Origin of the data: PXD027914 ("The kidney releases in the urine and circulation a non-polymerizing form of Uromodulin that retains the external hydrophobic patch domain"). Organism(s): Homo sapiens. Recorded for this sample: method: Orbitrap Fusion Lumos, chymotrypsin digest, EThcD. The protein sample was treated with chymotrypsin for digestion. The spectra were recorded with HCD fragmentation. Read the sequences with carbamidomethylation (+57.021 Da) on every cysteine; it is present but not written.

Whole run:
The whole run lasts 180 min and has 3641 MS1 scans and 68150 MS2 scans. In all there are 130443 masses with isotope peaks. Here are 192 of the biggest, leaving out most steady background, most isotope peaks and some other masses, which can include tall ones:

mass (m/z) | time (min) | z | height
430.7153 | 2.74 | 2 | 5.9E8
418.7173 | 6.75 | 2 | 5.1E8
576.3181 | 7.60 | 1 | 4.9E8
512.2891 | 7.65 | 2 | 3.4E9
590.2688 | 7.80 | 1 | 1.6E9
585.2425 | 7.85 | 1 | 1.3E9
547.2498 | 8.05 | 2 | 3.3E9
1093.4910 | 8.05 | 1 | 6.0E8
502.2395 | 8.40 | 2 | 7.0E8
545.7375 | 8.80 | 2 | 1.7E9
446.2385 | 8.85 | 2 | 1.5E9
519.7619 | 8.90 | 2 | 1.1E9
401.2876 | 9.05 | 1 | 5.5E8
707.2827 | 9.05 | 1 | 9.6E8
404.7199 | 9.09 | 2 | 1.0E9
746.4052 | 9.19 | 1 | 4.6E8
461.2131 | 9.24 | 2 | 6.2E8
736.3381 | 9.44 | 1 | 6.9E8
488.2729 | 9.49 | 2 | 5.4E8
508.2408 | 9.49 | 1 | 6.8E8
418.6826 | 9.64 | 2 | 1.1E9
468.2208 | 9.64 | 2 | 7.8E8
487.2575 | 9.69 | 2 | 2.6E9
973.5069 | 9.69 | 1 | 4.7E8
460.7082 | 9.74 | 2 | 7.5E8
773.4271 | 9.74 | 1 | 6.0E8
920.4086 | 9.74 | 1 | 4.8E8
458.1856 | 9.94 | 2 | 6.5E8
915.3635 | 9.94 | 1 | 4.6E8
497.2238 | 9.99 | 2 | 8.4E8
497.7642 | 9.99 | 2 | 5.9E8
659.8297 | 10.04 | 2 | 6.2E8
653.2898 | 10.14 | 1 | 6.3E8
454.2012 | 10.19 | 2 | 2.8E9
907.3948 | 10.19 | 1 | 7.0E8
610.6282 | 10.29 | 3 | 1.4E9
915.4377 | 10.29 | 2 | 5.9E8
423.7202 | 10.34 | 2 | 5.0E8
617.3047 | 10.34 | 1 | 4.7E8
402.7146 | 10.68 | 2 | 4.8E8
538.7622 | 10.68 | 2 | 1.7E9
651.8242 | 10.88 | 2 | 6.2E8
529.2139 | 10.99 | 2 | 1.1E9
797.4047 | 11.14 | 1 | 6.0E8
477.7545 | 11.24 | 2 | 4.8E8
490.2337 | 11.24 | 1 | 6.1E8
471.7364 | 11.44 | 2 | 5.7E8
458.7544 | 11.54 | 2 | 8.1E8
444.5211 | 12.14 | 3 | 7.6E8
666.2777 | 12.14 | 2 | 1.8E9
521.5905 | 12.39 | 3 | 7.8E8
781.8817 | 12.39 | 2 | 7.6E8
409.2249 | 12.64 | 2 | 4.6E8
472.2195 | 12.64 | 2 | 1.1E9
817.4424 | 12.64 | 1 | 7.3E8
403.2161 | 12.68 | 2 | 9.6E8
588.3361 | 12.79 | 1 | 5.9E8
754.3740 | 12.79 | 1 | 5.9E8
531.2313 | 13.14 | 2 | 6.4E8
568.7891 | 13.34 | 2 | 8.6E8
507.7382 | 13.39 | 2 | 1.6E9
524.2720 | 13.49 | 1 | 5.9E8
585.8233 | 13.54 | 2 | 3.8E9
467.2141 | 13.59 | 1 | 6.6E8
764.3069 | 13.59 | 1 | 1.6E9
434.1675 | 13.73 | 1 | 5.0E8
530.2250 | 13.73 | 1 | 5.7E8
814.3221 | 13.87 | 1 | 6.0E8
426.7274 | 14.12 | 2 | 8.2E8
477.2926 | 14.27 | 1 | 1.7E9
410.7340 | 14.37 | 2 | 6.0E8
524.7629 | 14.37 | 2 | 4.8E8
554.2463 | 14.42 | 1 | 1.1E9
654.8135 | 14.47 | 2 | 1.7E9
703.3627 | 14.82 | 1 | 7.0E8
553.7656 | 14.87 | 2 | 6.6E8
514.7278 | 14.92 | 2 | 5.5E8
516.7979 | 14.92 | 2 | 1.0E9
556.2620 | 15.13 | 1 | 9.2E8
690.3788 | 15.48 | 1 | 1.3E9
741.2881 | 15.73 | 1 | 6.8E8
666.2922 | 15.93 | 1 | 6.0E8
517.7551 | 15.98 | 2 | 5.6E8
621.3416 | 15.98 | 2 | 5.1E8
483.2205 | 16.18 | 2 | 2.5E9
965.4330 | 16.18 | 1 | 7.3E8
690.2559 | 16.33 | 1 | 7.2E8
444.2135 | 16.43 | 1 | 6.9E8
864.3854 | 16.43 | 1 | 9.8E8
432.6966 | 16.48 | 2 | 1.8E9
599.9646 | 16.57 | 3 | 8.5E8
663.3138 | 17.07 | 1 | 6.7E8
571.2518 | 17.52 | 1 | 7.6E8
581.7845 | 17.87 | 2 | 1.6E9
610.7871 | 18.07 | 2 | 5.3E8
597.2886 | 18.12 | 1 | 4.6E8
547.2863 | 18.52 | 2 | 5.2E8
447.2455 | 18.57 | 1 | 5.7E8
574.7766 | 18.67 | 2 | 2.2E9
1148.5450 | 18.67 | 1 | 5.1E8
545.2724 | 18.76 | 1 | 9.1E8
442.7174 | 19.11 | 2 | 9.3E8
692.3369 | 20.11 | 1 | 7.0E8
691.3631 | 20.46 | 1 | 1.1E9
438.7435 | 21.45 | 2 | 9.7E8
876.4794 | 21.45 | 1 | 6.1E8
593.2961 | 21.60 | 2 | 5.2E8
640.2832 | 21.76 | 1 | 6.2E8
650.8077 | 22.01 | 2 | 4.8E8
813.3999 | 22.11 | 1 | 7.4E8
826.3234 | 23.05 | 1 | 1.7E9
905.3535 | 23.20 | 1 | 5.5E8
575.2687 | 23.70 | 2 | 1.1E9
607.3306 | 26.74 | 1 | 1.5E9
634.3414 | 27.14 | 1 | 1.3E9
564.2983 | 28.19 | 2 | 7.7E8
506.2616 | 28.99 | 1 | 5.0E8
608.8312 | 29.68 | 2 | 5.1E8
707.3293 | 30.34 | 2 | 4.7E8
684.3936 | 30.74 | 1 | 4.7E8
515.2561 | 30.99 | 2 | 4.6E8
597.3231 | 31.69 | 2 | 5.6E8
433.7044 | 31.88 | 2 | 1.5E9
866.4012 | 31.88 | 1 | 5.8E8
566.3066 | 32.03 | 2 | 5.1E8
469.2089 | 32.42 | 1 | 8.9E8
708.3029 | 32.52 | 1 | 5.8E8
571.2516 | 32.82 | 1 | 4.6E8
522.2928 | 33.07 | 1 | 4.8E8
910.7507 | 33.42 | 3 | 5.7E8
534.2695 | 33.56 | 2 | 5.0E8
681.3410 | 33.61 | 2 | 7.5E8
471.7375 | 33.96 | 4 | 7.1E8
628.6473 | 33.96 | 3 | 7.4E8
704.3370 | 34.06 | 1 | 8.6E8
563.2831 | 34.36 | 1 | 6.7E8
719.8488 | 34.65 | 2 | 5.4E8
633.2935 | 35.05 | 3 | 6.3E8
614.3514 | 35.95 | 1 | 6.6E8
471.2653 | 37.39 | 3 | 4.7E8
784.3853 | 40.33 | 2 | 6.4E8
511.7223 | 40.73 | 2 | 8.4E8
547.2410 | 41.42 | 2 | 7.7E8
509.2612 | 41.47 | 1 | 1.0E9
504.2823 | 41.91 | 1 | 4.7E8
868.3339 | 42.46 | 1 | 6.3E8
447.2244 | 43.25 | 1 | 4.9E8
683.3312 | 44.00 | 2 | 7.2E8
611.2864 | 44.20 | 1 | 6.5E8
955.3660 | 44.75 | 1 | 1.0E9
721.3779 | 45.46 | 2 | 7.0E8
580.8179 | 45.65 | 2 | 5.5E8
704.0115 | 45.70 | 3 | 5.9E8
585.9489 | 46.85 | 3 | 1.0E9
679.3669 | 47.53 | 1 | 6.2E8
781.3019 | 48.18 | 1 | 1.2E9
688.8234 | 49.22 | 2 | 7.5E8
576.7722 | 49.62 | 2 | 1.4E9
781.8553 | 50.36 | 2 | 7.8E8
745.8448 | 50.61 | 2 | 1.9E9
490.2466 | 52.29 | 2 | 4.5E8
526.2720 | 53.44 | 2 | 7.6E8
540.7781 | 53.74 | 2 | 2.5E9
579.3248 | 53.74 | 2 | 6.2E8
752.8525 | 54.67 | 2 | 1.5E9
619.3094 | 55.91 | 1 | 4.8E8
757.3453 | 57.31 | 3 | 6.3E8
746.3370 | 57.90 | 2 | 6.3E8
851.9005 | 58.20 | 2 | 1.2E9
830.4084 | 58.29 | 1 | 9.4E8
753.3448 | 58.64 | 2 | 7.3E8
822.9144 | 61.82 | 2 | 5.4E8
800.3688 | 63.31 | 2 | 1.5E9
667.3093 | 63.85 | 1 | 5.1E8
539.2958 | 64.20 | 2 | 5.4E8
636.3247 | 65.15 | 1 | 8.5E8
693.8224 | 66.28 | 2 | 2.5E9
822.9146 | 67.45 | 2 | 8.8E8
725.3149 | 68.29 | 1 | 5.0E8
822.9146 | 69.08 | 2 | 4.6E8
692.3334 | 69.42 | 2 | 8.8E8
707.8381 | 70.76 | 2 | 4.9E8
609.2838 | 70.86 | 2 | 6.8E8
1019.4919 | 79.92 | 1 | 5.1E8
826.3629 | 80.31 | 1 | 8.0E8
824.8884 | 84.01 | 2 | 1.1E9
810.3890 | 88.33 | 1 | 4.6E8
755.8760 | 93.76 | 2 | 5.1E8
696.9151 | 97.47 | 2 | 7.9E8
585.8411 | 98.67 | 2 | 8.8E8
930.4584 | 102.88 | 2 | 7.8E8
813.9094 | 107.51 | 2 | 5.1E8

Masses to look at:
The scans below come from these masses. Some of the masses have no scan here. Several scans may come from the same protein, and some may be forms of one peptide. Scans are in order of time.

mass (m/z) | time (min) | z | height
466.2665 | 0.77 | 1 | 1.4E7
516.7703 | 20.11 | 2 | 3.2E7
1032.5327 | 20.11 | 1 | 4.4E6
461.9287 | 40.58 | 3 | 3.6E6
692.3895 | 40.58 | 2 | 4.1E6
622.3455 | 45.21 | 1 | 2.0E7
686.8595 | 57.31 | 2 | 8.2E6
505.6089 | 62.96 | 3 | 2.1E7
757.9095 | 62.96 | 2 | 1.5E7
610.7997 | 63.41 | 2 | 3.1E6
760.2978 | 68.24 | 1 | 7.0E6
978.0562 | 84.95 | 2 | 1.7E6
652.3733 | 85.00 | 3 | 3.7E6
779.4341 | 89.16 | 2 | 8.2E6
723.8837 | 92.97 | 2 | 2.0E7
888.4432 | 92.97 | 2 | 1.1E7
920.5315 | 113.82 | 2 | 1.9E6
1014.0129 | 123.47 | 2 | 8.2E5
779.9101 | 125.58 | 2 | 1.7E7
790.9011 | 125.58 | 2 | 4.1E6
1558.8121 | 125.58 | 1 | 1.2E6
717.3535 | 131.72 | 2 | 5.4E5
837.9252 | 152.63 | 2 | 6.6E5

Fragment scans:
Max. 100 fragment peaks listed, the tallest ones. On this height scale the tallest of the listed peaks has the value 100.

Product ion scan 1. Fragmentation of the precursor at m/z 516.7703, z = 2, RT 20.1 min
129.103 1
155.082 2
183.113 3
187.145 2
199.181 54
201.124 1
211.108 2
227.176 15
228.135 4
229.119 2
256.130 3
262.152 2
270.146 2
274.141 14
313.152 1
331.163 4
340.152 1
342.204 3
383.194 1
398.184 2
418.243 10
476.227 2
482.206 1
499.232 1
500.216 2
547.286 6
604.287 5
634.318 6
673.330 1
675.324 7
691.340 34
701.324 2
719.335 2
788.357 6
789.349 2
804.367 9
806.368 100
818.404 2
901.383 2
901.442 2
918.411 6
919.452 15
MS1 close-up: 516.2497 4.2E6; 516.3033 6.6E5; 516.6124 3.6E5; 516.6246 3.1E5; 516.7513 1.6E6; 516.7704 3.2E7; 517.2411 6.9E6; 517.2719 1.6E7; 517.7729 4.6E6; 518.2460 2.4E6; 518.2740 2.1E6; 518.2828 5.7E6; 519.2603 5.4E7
Assignment: LLDGSEGVRS [99%]
Protein: Collagen alpha-3(VI) chain (COL6A3, P12111)
Assignments: 199.181 [a2+], 201.124 [internal-LD-CO], 227.176 [b2+], 229.119 [internal-LD], 262.152 [y2+], 342.204 [b3+], 418.243 [y4+], 547.286 [y5+], 634.318 [y6+], 673.330 [y7-H2O+], 691.340 [y7+], 788.357 [y8-H2O+], 789.349 [y8-NH3+], 806.368 [y8+], 901.442 [y9-H2O+], 919.452 [y9+]

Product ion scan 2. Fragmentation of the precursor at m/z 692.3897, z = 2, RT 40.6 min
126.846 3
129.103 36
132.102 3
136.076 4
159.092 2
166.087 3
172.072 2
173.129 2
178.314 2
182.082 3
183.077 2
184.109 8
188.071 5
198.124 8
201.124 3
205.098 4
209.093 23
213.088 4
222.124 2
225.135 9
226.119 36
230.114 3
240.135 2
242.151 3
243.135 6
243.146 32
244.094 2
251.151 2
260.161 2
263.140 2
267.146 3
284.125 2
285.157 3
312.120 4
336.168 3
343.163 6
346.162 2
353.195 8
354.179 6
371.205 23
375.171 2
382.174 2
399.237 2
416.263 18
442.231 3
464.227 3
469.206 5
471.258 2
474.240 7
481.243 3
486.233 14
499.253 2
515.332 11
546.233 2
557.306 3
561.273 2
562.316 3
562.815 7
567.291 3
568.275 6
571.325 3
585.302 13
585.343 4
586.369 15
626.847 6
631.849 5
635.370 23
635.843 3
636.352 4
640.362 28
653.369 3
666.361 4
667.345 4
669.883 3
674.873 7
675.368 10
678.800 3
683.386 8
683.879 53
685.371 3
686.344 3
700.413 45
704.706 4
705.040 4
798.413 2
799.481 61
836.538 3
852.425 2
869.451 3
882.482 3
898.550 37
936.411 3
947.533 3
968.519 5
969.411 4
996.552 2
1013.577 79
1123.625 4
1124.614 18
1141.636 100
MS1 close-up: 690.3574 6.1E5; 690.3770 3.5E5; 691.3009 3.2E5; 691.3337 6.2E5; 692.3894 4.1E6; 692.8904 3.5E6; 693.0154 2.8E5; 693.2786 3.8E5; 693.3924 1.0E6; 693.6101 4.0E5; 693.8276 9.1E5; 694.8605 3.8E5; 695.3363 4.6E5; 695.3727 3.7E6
Assignment: NKQDVVNAVRQL [99%]
Protein: Collagen alpha-3(VI) chain (COL6A3, P12111)
Assignments: 132.102 [y1+], 225.135 [b2-H2O+], 226.119 [b2-NH3+], 242.151 [y2-H2O+], 243.135 [y2-NH3+], 243.146 [b2+], 244.094 [internal-QD], 260.161 [y2+], 285.157 [internal-VNA], 343.163 [internal-QDV], 353.195 [b3-H2O+], 354.179 [b3-NH3+], 371.205 [b3+], 399.237 [y3-NH3+], 416.263 [y3+], 442.231 [internal-QDVV], 469.206 [b4-NH3+], 471.258 [internal-KQDV], 486.233 [b4+], 515.332 [y4+], 557.306 [a5+], 562.316 [y10-H2O++], 562.815 [b10++], 567.291 [b5-H2O+], 568.275 [b5-NH3+], 571.325 [y10++], 585.302 [b5+], 586.369 [y5+], 626.847 [b11++], 635.370 [y11++], 666.361 [b6-H2O+], 667.345 [b6-NH3+], 683.386 [prec-H2O++], 683.879 [prec-NH3++], 700.413 [y6+], 798.413 [b7+], 799.481 [y7+], 852.425 [b8-NH3+], 869.451 [b8+], 898.550 [y8+], 968.519 [b9+], 996.552 [y9-NH3+], 1013.577 [y9+], 1123.625 [y10-H2O+], 1124.614 [b10+], 1141.636 [y10+]

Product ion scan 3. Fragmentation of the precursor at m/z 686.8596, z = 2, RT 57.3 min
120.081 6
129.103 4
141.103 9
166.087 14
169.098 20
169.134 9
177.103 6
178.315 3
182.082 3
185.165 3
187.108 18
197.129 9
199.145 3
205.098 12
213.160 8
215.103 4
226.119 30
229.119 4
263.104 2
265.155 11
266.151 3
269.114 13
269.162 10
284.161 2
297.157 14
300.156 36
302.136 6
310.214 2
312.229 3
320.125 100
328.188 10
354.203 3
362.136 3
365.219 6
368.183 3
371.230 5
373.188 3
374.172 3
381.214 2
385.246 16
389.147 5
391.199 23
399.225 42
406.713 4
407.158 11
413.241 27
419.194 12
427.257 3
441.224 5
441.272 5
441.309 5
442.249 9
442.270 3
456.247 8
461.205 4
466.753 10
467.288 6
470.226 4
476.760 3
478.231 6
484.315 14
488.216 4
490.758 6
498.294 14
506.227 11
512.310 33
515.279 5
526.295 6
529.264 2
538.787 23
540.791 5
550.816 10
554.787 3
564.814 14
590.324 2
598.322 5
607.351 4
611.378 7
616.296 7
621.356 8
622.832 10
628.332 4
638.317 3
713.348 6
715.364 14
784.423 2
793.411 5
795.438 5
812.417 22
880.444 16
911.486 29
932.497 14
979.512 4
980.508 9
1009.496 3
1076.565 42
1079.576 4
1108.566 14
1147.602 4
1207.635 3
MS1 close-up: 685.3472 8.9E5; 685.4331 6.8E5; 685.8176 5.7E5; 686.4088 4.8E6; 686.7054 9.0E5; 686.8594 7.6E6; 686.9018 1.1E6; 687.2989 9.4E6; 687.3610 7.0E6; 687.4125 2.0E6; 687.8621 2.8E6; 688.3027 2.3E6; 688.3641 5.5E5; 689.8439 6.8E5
Assignment: GAPAPVSGEKDVVF [99%]
Protein: Collagen alpha-3(VI) chain (COL6A3, P12111)
Assignments: 120.081 [F immonium], 166.087 [y1+], 226.119 [b3+], 265.155 [y2+], 266.151 [internal-PAP], 269.162 [a4+], 284.161 [internal-PVS], 297.157 [b4+], 365.219 [internal-PAPV], 442.270 [internal-KDVV], 470.226 [internal-PVSGE], 538.787 [y10++], 554.787 [b12++], 590.324 [y5-NH3+], 598.322 [internal-PVSGEK], 607.351 [y5+], 622.832 [y12++], 793.411 [y7+], 880.444 [y8+], 979.512 [y9+], 1009.496 [b11+], 1076.565 [y10+], 1108.566 [b12+], 1147.602 [y11+], 1207.635 [b13+]

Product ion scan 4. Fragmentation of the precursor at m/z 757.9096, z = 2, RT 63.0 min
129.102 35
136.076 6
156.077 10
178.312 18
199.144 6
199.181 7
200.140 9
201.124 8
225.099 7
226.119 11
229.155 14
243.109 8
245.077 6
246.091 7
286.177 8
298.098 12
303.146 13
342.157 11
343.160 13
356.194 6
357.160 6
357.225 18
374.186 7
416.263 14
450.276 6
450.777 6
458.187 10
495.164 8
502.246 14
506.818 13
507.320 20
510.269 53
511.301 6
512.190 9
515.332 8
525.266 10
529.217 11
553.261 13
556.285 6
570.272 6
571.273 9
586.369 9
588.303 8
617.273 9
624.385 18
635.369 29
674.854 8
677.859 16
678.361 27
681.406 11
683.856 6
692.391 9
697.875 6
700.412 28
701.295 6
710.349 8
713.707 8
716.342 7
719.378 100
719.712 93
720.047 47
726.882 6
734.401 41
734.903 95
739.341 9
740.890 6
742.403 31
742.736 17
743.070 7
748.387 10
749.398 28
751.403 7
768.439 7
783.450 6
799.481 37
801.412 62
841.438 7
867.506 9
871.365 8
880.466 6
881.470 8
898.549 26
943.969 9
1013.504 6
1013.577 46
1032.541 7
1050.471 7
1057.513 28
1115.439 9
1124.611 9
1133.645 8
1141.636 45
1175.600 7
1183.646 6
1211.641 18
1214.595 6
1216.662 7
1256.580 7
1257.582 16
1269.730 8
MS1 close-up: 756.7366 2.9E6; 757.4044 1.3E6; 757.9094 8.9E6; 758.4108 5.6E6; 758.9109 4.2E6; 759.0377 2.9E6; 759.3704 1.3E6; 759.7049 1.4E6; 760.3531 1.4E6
Relative to scan 2, the neutral mass is about 131.04 Da heavier. Recurring here: scan 2's y4+, y5+, y6+, y7+, y8+, y9+, y10+ and y11++. Shifted by that mass: that scan's b2+ to 374.186 (b3+ here), b3+ to 502.246 (b4+ here), b4+ to 617.273 (b5+ here), b5+ to 716.342 (b6+ here).
Assignment: MNKQDVVNAVRQL [99%]
Protein: Collagen alpha-3(VI) chain (COL6A3, P12111)
Assignments: 246.091 [b2+], 343.160 [internal-QDV], 357.160 [b3-NH3+], 374.186 [b3+], 416.263 [y3+], 502.246 [b4+], 515.332 [y4+], 586.369 [y5+], 617.273 [b5+], 635.369 [y11++], 683.856 [b12-NH3++], 692.391 [y12++], 700.412 [y6+], 716.342 [b6+], 749.398 [prec-NH3++], 799.481 [y7+], 898.549 [y8+], 1013.577 [y9+], 1124.611 [y10-NH3+], 1141.636 [y10+], 1269.730 [y11+]

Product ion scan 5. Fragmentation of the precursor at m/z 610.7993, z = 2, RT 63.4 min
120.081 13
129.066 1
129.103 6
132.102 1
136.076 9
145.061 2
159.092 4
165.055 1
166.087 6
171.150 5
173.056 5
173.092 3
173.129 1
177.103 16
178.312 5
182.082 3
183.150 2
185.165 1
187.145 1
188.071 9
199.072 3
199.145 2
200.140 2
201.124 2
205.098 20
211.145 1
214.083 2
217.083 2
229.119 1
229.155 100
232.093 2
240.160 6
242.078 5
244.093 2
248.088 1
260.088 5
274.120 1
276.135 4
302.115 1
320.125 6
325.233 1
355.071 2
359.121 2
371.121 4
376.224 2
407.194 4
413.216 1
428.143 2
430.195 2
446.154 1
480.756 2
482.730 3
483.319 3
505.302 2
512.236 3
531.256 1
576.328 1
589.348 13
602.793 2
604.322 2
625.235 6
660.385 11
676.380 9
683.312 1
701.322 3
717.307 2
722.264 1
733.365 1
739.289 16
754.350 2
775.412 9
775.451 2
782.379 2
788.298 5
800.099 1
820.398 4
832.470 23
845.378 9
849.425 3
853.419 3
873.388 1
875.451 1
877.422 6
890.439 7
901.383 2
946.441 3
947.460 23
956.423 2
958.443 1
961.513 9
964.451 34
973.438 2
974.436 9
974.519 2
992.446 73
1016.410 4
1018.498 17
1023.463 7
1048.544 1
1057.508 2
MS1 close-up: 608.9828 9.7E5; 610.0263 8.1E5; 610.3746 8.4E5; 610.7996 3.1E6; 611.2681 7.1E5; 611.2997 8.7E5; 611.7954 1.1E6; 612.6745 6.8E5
Assignment: DGSEGVRSGFPL [99%]
Protein: Collagen alpha-3(VI) chain (COL6A3, P12111)
Assignments: 120.081 [F immonium], 132.102 [y1+], 145.061 [a2+], 173.056 [b2+], 177.103 [internal-GF-CO], 199.072 [internal-SE-H2O], 205.098 [internal-GF], 211.145 [y2-H2O+], 217.083 [internal-SE], 229.155 [y2+], 232.093 [a3+], 242.078 [b3-H2O+], 260.088 [b3+], 371.121 [b4-H2O+], 376.224 [y3+], 428.143 [b5-H2O+], 446.154 [b5+], 676.380 [y6+], 683.312 [b7-H2O+], 701.322 [b7+], 775.451 [y7+], 832.470 [y8+], 845.378 [b9+], 961.513 [y9+], 964.451 [a10+], 974.436 [b10-H2O+], 992.446 [b10+], 1048.544 [y10+]

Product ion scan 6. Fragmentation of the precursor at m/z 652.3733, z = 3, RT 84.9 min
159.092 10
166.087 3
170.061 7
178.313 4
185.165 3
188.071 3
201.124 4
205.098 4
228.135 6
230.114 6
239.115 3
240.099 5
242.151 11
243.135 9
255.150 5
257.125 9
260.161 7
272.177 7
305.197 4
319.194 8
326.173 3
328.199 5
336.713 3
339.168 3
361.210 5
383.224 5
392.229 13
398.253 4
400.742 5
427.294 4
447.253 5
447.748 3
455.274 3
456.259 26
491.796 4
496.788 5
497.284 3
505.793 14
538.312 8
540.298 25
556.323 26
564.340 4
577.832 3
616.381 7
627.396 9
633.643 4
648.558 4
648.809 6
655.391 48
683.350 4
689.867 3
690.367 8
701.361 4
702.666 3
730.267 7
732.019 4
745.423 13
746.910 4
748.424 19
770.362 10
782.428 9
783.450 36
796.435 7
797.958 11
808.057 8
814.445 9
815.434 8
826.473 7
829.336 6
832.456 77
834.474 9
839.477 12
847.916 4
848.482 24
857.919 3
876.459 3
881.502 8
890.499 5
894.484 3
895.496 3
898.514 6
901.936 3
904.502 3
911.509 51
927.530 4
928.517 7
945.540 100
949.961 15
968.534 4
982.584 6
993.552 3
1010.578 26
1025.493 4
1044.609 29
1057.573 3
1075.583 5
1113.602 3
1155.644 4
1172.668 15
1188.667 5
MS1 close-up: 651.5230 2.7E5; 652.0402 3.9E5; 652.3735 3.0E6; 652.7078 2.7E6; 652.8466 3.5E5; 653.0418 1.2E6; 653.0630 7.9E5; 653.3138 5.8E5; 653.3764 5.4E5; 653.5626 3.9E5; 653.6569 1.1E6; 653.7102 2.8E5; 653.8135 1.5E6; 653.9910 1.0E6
Assignment: RQLGTVQQVISERVTQL [99%]
Protein: Collagen alpha-3(VI) chain (COL6A3, P12111)
Assignments: 201.124 [internal-TV], 228.135 [internal-VQ], 230.114 [internal-TQ], 242.151 [y2-H2O+], 243.135 [y2-NH3+], 257.125 [internal-QQ], 260.161 [y2+], 319.194 [b6-H2O++], 328.199 [b6++], 361.210 [y3+], 383.224 [b7-H2O++], 392.229 [b7++], 398.253 [b3+], 447.253 [b8-H2O++], 447.748 [b8-NH3++], 455.274 [b4+], 456.259 [b8++], 496.788 [b9-H2O++], 497.284 [b9-NH3++], 505.793 [b9++], 538.312 [b5-H2O+], 556.323 [b5+], 577.832 [y10-H2O++], 616.381 [y5+], 627.396 [a6+], 655.391 [b6+], 745.423 [y6+], 748.424 [b13++], 783.450 [b7+], 797.958 [b14++], 814.445 [y7-H2O+], 815.434 [y7-NH3+], 832.456 [y7+], 839.477 [b15-H2O++], 848.482 [b15++], 894.484 [b8-NH3+], 911.509 [b8+], 927.530 [y8-H2O+], 928.517 [y8-NH3+], 945.540 [y8+], 982.584 [a9+], 993.552 [b9-NH3+], 1010.578 [b9+], 1044.609 [y9+], 1155.644 [y10-NH3+], 1172.668 [y10+]

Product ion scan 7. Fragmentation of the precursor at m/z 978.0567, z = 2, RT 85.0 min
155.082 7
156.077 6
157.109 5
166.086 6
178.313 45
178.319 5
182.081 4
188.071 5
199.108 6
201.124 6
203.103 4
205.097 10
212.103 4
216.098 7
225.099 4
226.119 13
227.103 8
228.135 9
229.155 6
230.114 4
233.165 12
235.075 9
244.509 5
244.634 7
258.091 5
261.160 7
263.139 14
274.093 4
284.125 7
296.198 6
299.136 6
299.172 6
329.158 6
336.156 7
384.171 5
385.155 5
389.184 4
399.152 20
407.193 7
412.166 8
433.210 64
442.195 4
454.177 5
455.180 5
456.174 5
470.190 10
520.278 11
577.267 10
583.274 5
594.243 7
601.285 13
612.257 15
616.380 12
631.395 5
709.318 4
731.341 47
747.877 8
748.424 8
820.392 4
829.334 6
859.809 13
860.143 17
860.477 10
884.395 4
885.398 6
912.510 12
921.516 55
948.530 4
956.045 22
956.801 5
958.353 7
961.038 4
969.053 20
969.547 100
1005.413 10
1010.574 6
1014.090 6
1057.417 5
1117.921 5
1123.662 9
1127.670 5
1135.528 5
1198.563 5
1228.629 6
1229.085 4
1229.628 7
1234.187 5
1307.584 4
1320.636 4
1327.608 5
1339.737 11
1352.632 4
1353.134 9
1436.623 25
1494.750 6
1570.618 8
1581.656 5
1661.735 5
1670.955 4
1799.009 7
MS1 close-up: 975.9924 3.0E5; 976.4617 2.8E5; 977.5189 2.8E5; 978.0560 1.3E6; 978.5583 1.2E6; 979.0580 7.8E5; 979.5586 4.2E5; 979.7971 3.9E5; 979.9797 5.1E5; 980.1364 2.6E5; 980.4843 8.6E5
Same neutral mass as scan 6, in a different charge state and at about the same time. The peaks in common include scan 6's b9+, b13++ and y5+.
Assignment: RQLGTVQQVISERVTQL [90%]
Protein: Collagen alpha-3(VI) chain (COL6A3, P12111)
Assignments: 616.380 [y5+], 748.424 [b13++], 912.510 [b16++], 969.053 [prec-H2O++], 969.547 [prec-NH3++], 1010.574 [b9+], 1123.662 [b10+], 1339.737 [b12+], 1670.955 [y15+], 1799.009 [y16+]

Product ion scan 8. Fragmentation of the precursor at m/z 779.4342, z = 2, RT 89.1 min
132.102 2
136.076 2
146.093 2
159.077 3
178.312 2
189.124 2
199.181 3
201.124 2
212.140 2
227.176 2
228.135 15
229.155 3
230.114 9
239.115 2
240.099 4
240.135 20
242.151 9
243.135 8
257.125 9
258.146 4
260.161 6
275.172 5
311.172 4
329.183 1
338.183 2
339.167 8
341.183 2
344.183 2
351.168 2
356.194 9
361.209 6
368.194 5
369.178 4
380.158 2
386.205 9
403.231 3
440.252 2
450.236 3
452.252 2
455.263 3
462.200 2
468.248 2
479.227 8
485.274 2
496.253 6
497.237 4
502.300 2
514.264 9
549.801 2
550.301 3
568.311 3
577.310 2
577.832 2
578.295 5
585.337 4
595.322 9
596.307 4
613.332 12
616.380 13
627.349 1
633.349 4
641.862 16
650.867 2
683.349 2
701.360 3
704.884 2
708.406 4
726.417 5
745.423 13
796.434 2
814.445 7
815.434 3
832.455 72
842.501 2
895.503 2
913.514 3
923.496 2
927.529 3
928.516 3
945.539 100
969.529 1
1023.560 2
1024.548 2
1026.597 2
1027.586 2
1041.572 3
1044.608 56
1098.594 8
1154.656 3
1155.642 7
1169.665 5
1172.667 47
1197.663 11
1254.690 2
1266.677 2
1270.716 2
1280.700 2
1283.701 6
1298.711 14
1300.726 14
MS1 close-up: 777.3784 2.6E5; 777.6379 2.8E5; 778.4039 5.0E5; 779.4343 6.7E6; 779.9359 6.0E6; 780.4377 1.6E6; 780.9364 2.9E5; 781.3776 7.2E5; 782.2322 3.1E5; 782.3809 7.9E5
Relative to scan 6, this peptide measures about 397.24 Da lighter. Recurring here: that scan's y2+, y3+, y5+, y6+, y7+, y8+, y9+ and y10+. Moved by the same mass: that scan's b5+ to 159.077 (b2+ here), b6+ to 258.146 (b3+ here), b7+ to 386.205 (b4+ here), b8+ to 514.264 (b5+ here), b9+ to 613.332 (b6+ here).
Assignment: GTVQQVISERVTQL [99%]
Protein: Collagen alpha-3(VI) chain (COL6A3, P12111)
Assignments: 132.102 [y1+], 159.077 [b2+], 201.124 [internal-TV], 228.135 [internal-VQ], 230.114 [internal-TQ], 240.135 [b3-H2O+], 242.151 [y2-H2O+], 243.135 [y2-NH3+], 257.125 [internal-QQ], 258.146 [b3+], 260.161 [y2+], 311.172 [internal-TVQ-H2O], 329.183 [internal-TVQ], 344.183 [y3-NH3+], 356.194 [internal-VQQ], 361.209 [y3+], 368.194 [b4-H2O+], 369.178 [b4-NH3+], 386.205 [b4+], 455.263 [internal-VQQV], 496.253 [b5-H2O+], 497.237 [b5-NH3+], 514.264 [b5+], 549.801 [b10++], 577.832 [y10-H2O++], 585.337 [a6+], 595.322 [b6-H2O+], 596.307 [b6-NH3+], 613.332 [b6+], 616.380 [y5+], 641.862 [y11-H2O++], 650.867 [y11++], 704.884 [b13-H2O++], 708.406 [b7-H2O+], 726.417 [b7+], 745.423 [y6+], 814.445 [y7-H2O+], 815.434 [y7-NH3+], 832.455 [y7+], 927.529 [y8-H2O+], 928.516 [y8-NH3+], 945.539 [y8+], 1026.597 [y9-H2O+], 1027.586 [y9-NH3+], 1044.608 [y9+], 1098.594 [b10+], 1154.656 [y10-H2O+], 1155.642 [y10-NH3+], 1169.665 [a11+], 1172.667 [y10+], 1197.663 [b11+], 1270.716 [a12+], 1280.700 [b12-H2O+], 1283.701 [y11-NH3+], 1298.711 [b12+], 1300.726 [y11+]

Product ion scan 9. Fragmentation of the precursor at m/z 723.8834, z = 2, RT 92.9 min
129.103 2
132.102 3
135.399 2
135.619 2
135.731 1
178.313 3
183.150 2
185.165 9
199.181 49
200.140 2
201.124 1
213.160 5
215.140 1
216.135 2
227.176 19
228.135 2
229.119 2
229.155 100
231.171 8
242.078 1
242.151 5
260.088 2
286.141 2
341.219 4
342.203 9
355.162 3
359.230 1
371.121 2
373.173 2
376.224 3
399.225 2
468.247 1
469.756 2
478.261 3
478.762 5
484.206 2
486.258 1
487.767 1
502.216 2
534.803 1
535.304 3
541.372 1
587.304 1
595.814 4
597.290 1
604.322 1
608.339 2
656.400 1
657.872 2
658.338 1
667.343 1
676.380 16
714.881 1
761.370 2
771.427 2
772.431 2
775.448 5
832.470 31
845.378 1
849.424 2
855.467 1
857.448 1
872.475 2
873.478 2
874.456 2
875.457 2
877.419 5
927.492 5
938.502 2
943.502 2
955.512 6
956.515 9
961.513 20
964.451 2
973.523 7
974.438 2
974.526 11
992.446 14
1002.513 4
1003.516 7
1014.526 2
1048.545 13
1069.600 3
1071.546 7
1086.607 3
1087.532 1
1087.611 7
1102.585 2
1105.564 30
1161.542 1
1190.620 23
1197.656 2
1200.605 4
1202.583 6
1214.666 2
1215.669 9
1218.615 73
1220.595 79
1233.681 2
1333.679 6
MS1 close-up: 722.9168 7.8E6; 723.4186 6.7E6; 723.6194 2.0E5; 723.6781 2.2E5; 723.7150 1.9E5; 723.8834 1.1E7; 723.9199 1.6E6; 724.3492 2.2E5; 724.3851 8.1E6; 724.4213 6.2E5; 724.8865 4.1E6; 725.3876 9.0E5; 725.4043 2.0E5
Compared with scan 5, the neutral mass is about 226.17 Da heavier. The peaks in common include that scan's y1+, y2+, y3+, y6+, y7+, y8+, y9+ and y10+. Moved by the same mass: that scan's b2+ to 399.225 (b4+ here), b3+ to 486.258 (b5+ here), b7+ to 927.492 (b9+ here), b9+ to 1071.546 (b11+ here), b10+ to 1218.615 (b12+ here).
Assignment: LLDGSEGVRSGFPL [99%]
Protein: Collagen alpha-3(VI) chain (COL6A3, P12111)
Assignments: 132.102 [y1+], 199.181 [a2+], 201.124 [internal-LD-CO], 227.176 [b2+], 229.119 [internal-LD], 229.155 [y2+], 242.078 [internal-DGS-H2O], 260.088 [internal-DGS], 286.141 [internal-LDG], 342.203 [b3+], 373.173 [internal-LDGS], 376.224 [y3+], 399.225 [b4+], 468.247 [b5-H2O+], 486.258 [b5+], 597.290 [b6-H2O+], 658.338 [b13++], 667.343 [y13++], 676.380 [y6+], 714.881 [prec-H2O++], 775.448 [y7+], 832.470 [y8+], 927.492 [b9+], 943.502 [y9-H2O+], 961.513 [y9+], 1014.526 [b10+], 1048.545 [y10+], 1071.546 [b11+], 1105.564 [y11+], 1190.620 [a12+], 1200.605 [b12-H2O+], 1202.583 [y12-H2O+], 1218.615 [b12+], 1220.595 [y12+], 1333.679 [y13+]

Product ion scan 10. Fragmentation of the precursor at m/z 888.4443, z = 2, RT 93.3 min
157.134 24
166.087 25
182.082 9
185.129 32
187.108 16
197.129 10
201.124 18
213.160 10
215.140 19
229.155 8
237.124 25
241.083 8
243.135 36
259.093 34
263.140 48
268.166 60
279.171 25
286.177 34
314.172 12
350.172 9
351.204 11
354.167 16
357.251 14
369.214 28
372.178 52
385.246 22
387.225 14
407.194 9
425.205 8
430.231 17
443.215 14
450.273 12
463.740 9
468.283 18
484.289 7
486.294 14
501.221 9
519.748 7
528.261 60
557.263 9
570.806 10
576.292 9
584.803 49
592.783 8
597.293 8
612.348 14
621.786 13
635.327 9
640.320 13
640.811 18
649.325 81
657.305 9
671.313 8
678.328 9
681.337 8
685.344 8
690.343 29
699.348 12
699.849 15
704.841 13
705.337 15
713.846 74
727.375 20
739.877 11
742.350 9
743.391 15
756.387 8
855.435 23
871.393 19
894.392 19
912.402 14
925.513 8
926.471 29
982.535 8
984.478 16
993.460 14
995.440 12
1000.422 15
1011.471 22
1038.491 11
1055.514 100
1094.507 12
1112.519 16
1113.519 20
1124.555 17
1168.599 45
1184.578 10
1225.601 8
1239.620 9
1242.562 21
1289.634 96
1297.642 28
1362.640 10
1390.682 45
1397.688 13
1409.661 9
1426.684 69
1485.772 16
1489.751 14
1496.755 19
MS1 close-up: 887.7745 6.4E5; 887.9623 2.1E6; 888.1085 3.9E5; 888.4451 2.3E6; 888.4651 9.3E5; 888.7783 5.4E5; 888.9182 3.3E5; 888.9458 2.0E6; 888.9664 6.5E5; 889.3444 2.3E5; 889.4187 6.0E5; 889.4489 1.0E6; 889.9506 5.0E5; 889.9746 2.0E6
Assignment: AIGNKGADQAELEEIAF [99%]
Protein: Collagen alpha-3(VI) chain (COL6A3, P12111)
Assignments: 157.134 [a2+], 166.087 [y1+], 185.129 [b2+], 237.124 [y2+], 314.172 [internal-AEL], 354.167 [internal-ELE-H2O], 372.178 [internal-ELE], 443.215 [internal-AELE], 463.740 [b10++], 484.289 [b5+], 501.221 [internal-ELEE], 519.748 [b11-NH3++], 528.261 [b11++], 576.292 [b12-NH3++], 584.803 [b12++], 612.348 [b7+], 640.320 [b13-H2O++], 640.811 [b13-NH3++], 649.325 [b13++], 704.841 [b14-H2O++], 705.337 [b14-NH3++], 713.846 [b14++], 727.375 [b8+], 855.435 [b9+], 926.471 [b10+], 1038.491 [b11-NH3+], 1055.514 [b11+], 1168.599 [b12+], 1297.642 [b13+], 1409.661 [b14-NH3+], 1426.684 [b14+]

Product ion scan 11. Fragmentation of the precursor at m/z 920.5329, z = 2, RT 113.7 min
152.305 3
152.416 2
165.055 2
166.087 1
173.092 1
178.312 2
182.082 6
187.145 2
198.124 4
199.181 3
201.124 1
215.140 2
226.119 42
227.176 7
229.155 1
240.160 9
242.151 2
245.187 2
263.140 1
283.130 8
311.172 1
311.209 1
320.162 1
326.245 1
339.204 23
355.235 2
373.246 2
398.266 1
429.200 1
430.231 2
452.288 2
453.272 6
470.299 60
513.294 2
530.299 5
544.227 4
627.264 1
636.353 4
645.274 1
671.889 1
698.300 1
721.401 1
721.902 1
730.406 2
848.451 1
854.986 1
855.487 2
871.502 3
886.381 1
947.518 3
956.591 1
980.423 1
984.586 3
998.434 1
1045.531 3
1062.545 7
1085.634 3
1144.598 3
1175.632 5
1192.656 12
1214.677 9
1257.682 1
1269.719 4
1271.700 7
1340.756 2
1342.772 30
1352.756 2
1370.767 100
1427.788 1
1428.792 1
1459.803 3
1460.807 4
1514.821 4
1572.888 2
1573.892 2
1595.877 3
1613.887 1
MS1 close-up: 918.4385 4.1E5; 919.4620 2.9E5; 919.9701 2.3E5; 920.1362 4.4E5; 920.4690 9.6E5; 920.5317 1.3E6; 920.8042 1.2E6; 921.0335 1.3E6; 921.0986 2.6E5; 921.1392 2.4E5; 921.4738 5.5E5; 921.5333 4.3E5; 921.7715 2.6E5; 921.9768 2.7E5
Assignment: ILVSSAGSRITEGVPQLL [99%]
Protein: Collagen alpha-3(VI) chain (COL6A3, P12111)
Assignments: 187.145 [internal-IT-CO], 198.124 [internal-PQ-CO], 199.181 [a2+], 215.140 [internal-IT], 226.119 [internal-PQ], 227.176 [b2+], 242.151 [internal-QL], 245.187 [y2+], 326.245 [b3+], 339.204 [internal-PQL], 355.235 [y3-H2O+], 373.246 [y3+], 452.288 [y4-H2O+], 453.272 [y4-NH3+], 470.299 [y4+], 636.353 [b13++], 854.986 [b17++], 855.487 [b17++ iso1], 871.502 [b9+], 956.591 [a10+], 984.586 [b10+], 1085.634 [b11+], 1214.677 [b12+], 1269.719 [y12+], 1271.700 [b13+], 1340.756 [y13+], 1342.772 [a14+], 1352.756 [b14-H2O+], 1370.767 [b14+], 1427.788 [y14+], 1428.792 [y14+ iso1], 1514.821 [y15+], 1595.877 [b16+], 1613.887 [y16+]

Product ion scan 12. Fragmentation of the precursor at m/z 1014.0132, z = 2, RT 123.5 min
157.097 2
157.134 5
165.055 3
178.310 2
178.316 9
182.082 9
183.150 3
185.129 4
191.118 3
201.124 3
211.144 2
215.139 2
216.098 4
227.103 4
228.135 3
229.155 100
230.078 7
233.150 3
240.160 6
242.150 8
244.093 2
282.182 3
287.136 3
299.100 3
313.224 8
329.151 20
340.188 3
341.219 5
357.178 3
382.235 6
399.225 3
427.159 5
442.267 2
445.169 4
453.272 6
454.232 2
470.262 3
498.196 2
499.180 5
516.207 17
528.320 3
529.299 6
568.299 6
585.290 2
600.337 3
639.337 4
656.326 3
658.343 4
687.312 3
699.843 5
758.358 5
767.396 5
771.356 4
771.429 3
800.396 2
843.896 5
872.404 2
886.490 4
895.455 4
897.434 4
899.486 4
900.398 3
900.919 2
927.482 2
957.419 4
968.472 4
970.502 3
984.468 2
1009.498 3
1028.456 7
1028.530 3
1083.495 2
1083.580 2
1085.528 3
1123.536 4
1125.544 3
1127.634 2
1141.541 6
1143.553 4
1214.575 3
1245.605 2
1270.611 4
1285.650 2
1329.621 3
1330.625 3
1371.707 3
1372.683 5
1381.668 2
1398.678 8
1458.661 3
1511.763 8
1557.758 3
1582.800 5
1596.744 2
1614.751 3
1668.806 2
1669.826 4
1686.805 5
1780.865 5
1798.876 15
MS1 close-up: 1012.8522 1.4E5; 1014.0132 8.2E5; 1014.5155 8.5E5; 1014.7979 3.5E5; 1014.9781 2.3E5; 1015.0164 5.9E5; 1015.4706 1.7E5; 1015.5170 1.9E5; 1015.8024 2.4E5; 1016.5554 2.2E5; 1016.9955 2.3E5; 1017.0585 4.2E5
Assignment: AIGVEDADEGALKEIASEPL [99%]
Protein: Collagen alpha-3(VI) chain (COL6A3, P12111)
Assignments: 157.097 [internal-GV], 157.134 [a2+], 185.129 [b2+], 211.144 [y2-H2O+], 227.103 [internal-EP], 229.155 [y2+], 242.150 [b3+], 313.224 [a4+], 340.188 [y3-H2O+], 341.219 [b4+], 399.225 [internal-IGVE], 442.267 [a5+], 470.262 [b5+], 585.290 [b6+], 656.326 [b7+], 699.843 [b14++], 771.356 [b8+], 872.404 [a9+], 886.490 [y8+], 900.398 [b9+], 957.419 [b10+], 1028.456 [b11+], 1123.536 [b12-H2O+], 1127.634 [y11+], 1141.541 [b12+], 1371.707 [y13+], 1398.678 [b14+], 1511.763 [b15+], 1557.758 [y15+], 1582.800 [b16+], 1668.806 [y16-H2O+], 1669.826 [b17+], 1686.805 [y16+], 1780.865 [b18-H2O+], 1798.876 [b18+]

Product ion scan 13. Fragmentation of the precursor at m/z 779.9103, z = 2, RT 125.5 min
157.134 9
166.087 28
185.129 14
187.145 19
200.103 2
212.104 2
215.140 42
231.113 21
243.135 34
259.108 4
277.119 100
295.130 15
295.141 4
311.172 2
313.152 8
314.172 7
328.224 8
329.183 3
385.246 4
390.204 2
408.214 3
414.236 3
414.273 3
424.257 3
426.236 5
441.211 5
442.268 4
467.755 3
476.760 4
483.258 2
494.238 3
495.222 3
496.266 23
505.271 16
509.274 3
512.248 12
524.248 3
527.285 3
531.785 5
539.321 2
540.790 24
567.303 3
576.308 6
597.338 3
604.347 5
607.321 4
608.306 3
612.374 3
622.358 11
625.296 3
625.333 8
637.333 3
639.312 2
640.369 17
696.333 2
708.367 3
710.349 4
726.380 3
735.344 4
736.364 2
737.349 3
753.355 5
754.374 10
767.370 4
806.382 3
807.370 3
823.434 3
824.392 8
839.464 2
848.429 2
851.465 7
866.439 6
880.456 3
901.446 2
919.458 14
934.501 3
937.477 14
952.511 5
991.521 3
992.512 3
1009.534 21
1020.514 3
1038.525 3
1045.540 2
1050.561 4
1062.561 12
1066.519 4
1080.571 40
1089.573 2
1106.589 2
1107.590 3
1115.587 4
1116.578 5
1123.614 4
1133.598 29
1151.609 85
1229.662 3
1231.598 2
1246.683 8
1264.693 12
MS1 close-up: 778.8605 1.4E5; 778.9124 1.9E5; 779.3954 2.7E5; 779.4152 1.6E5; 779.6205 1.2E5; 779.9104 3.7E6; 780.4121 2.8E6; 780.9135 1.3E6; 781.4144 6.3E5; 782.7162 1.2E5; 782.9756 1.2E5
Assignment: TLLGGPTPNTGAALEF [99%]
Protein: Collagen alpha-3(VI) chain (COL6A3, P12111)
Assignments: 157.134 [internal-AL-CO], 166.087 [y1+], 185.129 [internal-AL], 187.145 [a2+], 200.103 [internal-GAA], 212.104 [internal-PN], 215.140 [b2+], 243.135 [internal-LE], 277.119 [y2-H2O+], 295.130 [y2+], 295.141 [internal-TPN-H2O], 313.152 [internal-TPN], 314.172 [internal-ALE], 328.224 [b3+], 385.246 [b4+], 390.204 [y3-H2O+], 408.214 [y3+], 414.273 [a5+], 424.257 [b5-H2O+], 441.211 [internal-PNTGA], 442.268 [b5+], 512.248 [internal-PNTGAA], 539.321 [b6+], 612.374 [a7+], 622.358 [b7-H2O+], 640.369 [b7+], 851.465 [b9+], 901.446 [y9-H2O+], 919.458 [y9+], 934.501 [b10-H2O+], 952.511 [b10+], 991.521 [b11-H2O+], 992.512 [b11-NH3+], 1009.534 [b11+], 1062.561 [b12-H2O+], 1080.571 [b12+], 1123.614 [a13+], 1133.598 [b13-H2O+], 1151.609 [b13+], 1231.598 [y13+], 1246.683 [b14-H2O+], 1264.693 [b14+]

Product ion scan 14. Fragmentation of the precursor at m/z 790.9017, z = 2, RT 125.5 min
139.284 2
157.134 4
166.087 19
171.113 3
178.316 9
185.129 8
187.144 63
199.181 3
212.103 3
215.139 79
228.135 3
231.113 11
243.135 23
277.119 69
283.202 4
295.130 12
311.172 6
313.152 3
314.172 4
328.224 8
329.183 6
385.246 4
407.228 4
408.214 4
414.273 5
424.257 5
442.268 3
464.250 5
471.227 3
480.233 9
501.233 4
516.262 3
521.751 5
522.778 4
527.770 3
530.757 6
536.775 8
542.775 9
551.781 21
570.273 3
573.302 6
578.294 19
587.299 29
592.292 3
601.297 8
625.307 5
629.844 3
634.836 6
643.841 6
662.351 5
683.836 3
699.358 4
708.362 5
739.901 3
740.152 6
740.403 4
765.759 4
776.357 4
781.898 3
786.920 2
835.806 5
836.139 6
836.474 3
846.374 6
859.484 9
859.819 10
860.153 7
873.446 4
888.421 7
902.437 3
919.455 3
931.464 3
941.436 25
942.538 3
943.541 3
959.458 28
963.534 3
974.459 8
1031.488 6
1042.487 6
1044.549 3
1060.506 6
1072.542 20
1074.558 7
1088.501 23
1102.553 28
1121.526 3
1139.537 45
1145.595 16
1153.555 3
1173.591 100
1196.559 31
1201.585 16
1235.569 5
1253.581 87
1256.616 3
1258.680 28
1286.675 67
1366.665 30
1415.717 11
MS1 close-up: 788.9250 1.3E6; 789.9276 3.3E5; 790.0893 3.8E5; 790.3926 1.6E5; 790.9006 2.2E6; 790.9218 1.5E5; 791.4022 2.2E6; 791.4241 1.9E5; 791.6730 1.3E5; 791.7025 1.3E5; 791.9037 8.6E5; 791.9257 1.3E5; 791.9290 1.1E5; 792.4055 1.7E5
Assignment: no reliable match

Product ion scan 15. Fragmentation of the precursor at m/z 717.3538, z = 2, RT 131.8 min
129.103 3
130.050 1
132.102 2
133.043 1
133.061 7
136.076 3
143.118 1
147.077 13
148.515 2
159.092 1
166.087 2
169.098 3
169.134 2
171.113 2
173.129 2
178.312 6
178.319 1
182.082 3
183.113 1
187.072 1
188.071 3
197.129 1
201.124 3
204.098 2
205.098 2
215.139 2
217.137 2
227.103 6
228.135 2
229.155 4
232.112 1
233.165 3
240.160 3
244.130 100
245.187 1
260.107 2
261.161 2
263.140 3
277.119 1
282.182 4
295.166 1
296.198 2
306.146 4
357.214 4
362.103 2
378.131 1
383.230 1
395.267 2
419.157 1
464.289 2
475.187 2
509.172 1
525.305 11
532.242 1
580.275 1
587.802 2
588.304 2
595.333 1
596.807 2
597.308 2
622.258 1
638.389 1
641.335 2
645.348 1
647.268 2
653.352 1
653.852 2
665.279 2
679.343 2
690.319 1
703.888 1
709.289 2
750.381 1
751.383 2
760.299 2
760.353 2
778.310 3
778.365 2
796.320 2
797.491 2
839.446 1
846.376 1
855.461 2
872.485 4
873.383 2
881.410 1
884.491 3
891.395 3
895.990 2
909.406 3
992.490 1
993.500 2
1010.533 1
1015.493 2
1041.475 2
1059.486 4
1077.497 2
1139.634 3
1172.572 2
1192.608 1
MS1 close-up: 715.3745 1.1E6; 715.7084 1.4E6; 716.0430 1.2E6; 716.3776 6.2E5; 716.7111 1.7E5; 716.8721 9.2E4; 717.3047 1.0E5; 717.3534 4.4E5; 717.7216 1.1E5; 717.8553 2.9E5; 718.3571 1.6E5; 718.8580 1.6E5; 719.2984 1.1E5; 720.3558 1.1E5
Assignment: LMDDFSSLPALPQ [99%]
Protein: Collagen alpha-3(VI) chain (COL6A3, P12111)
Assignments: 130.050 [y1-NH3+], 147.077 [y1+], 169.098 [internal-PA], 173.129 [internal-SL-CO], 183.113 [internal-SL-H2O], 201.124 [internal-SL], 217.137 [a2+], 227.103 [y2-NH3+], 244.130 [y2+], 282.182 [internal-LPA], 357.214 [y3+], 362.103 [internal-MDD], 378.131 [internal-DDF], 395.267 [internal-LPAL], 475.187 [b4+], 509.172 [internal-MDDF], 525.305 [y5+], 622.258 [b5+], 638.389 [y6+], 709.289 [b6+], 778.310 [b7-H2O+], 796.320 [b7+], 881.410 [a8+], 891.395 [b8-H2O+], 909.406 [b8+], 1059.486 [b10-H2O+], 1077.497 [b10+], 1172.572 [b11-H2O+]

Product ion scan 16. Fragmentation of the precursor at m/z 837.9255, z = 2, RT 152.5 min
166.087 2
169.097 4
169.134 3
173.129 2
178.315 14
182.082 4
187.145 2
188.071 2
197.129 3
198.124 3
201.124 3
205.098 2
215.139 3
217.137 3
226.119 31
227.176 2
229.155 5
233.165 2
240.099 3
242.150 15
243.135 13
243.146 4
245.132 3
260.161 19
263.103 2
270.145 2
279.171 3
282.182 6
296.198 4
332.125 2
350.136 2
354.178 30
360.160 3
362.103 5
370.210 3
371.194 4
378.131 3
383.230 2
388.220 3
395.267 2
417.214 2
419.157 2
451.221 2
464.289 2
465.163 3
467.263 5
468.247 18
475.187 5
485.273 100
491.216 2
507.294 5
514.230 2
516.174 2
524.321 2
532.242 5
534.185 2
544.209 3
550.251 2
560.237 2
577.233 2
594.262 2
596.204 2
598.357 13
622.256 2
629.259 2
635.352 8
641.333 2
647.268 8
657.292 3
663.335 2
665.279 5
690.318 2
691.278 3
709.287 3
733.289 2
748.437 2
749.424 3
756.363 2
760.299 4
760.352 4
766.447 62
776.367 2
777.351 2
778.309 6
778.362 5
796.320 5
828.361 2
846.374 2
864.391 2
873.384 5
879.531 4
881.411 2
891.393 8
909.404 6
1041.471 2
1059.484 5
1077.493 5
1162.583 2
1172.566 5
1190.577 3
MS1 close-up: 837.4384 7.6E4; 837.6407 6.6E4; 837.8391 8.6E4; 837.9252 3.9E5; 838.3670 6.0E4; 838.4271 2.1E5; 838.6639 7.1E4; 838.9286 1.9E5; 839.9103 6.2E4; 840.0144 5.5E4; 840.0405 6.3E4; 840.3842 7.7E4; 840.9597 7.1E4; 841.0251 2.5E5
Against scan 15, this peptide measures about 241.14 Da heavier. Shared peaks include that scan's b4+, b5+, b6+, b7+, b8+ and b10+. Shifted by that mass: that scan's y1+ to 388.220 (y3+ here), y2+ to 485.273 (y4+ here), y3+ to 598.357 (y5+ here), y5+ to 766.447 (y7+ here), y6+ to 879.531 (y8+ here).
Assignment: LMDDFSSLPALPQQL [99%]
Protein: Collagen alpha-3(VI) chain (COL6A3, P12111)
Assignments: 169.097 [internal-PA], 173.129 [internal-SL-CO], 198.124 [internal-PQ-CO], 201.124 [internal-SL], 217.137 [a2+], 226.119 [internal-PQ], 242.150 [y2-H2O+], 243.135 [y2-NH3+], 245.132 [b2+], 260.161 [y2+], 263.103 [internal-DF], 282.182 [internal-LPA], 332.125 [internal-DFS-H2O], 350.136 [internal-DFS], 354.178 [internal-PQQ], 360.160 [b3+], 362.103 [internal-MDD], 370.210 [y3-H2O+], 371.194 [y3-NH3+], 378.131 [internal-DDF], 388.220 [y3+], 395.267 [internal-LPAL], 465.163 [internal-DDFS], 467.263 [y4-H2O+], 468.247 [y4-NH3+], 475.187 [b4+], 485.273 [y4+], 507.294 [internal-PALPQ], 594.262 [a5+], 598.357 [y5+], 622.256 [b5+], 635.352 [internal-PALPQQ], 691.278 [b6-H2O+], 709.287 [b6+], 749.424 [y7-NH3+], 766.447 [y7+], 778.309 [b7-H2O+], 796.320 [b7+], 879.531 [y8+], 881.411 [a8+], 891.393 [b8-H2O+], 909.404 [b8+], 1059.484 [b10-H2O+], 1077.493 [b10+], 1162.583 [a11+], 1172.566 [b11-H2O+], 1190.577 [b11+]

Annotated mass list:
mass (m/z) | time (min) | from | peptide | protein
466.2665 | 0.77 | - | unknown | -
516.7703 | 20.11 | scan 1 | LLDGSEGVRS | COL6A3
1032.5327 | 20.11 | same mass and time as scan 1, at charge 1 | LLDGSEGVRS | COL6A3
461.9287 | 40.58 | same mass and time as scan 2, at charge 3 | NKQDVVNAVRQL | COL6A3
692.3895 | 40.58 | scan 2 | NKQDVVNAVRQL | COL6A3
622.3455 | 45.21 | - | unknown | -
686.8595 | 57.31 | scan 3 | GAPAPVSGEKDVVF | COL6A3
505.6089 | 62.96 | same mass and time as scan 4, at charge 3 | MNKQDVVNAVRQL | COL6A3
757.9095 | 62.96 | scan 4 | MNKQDVVNAVRQL | COL6A3
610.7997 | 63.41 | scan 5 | DGSEGVRSGFPL | COL6A3
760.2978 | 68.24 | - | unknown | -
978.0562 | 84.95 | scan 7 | RQLGTVQQVISERVTQL | COL6A3
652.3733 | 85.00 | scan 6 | RQLGTVQQVISERVTQL | COL6A3
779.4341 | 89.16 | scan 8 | GTVQQVISERVTQL | COL6A3
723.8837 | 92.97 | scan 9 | LLDGSEGVRSGFPL | COL6A3
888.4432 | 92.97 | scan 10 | AIGNKGADQAELEEIAF | COL6A3
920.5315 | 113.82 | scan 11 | ILVSSAGSRITEGVPQLL | COL6A3
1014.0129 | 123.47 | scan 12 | AIGVEDADEGALKEIASEPL | COL6A3
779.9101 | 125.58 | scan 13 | TLLGGPTPNTGAALEF | COL6A3
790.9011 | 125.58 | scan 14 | unknown | -
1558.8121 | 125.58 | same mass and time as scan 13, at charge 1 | TLLGGPTPNTGAALEF | COL6A3
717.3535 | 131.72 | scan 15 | LMDDFSSLPALPQ | COL6A3
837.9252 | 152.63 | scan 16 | LMDDFSSLPALPQQL | COL6A3

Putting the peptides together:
- Scans 1, 2, 3, 4, 5, 6, 7, 8, 9, 10, 11, 12, 13, 15 and 16: 14 peptides of Collagen alpha-3(VI) chain (COL6A3, P12111). These scans cover residues 174-193, 581-597, 798-812, 1019-1046, 1086-1114, 1119-1136 and 1192-1208 of its 3177 residues.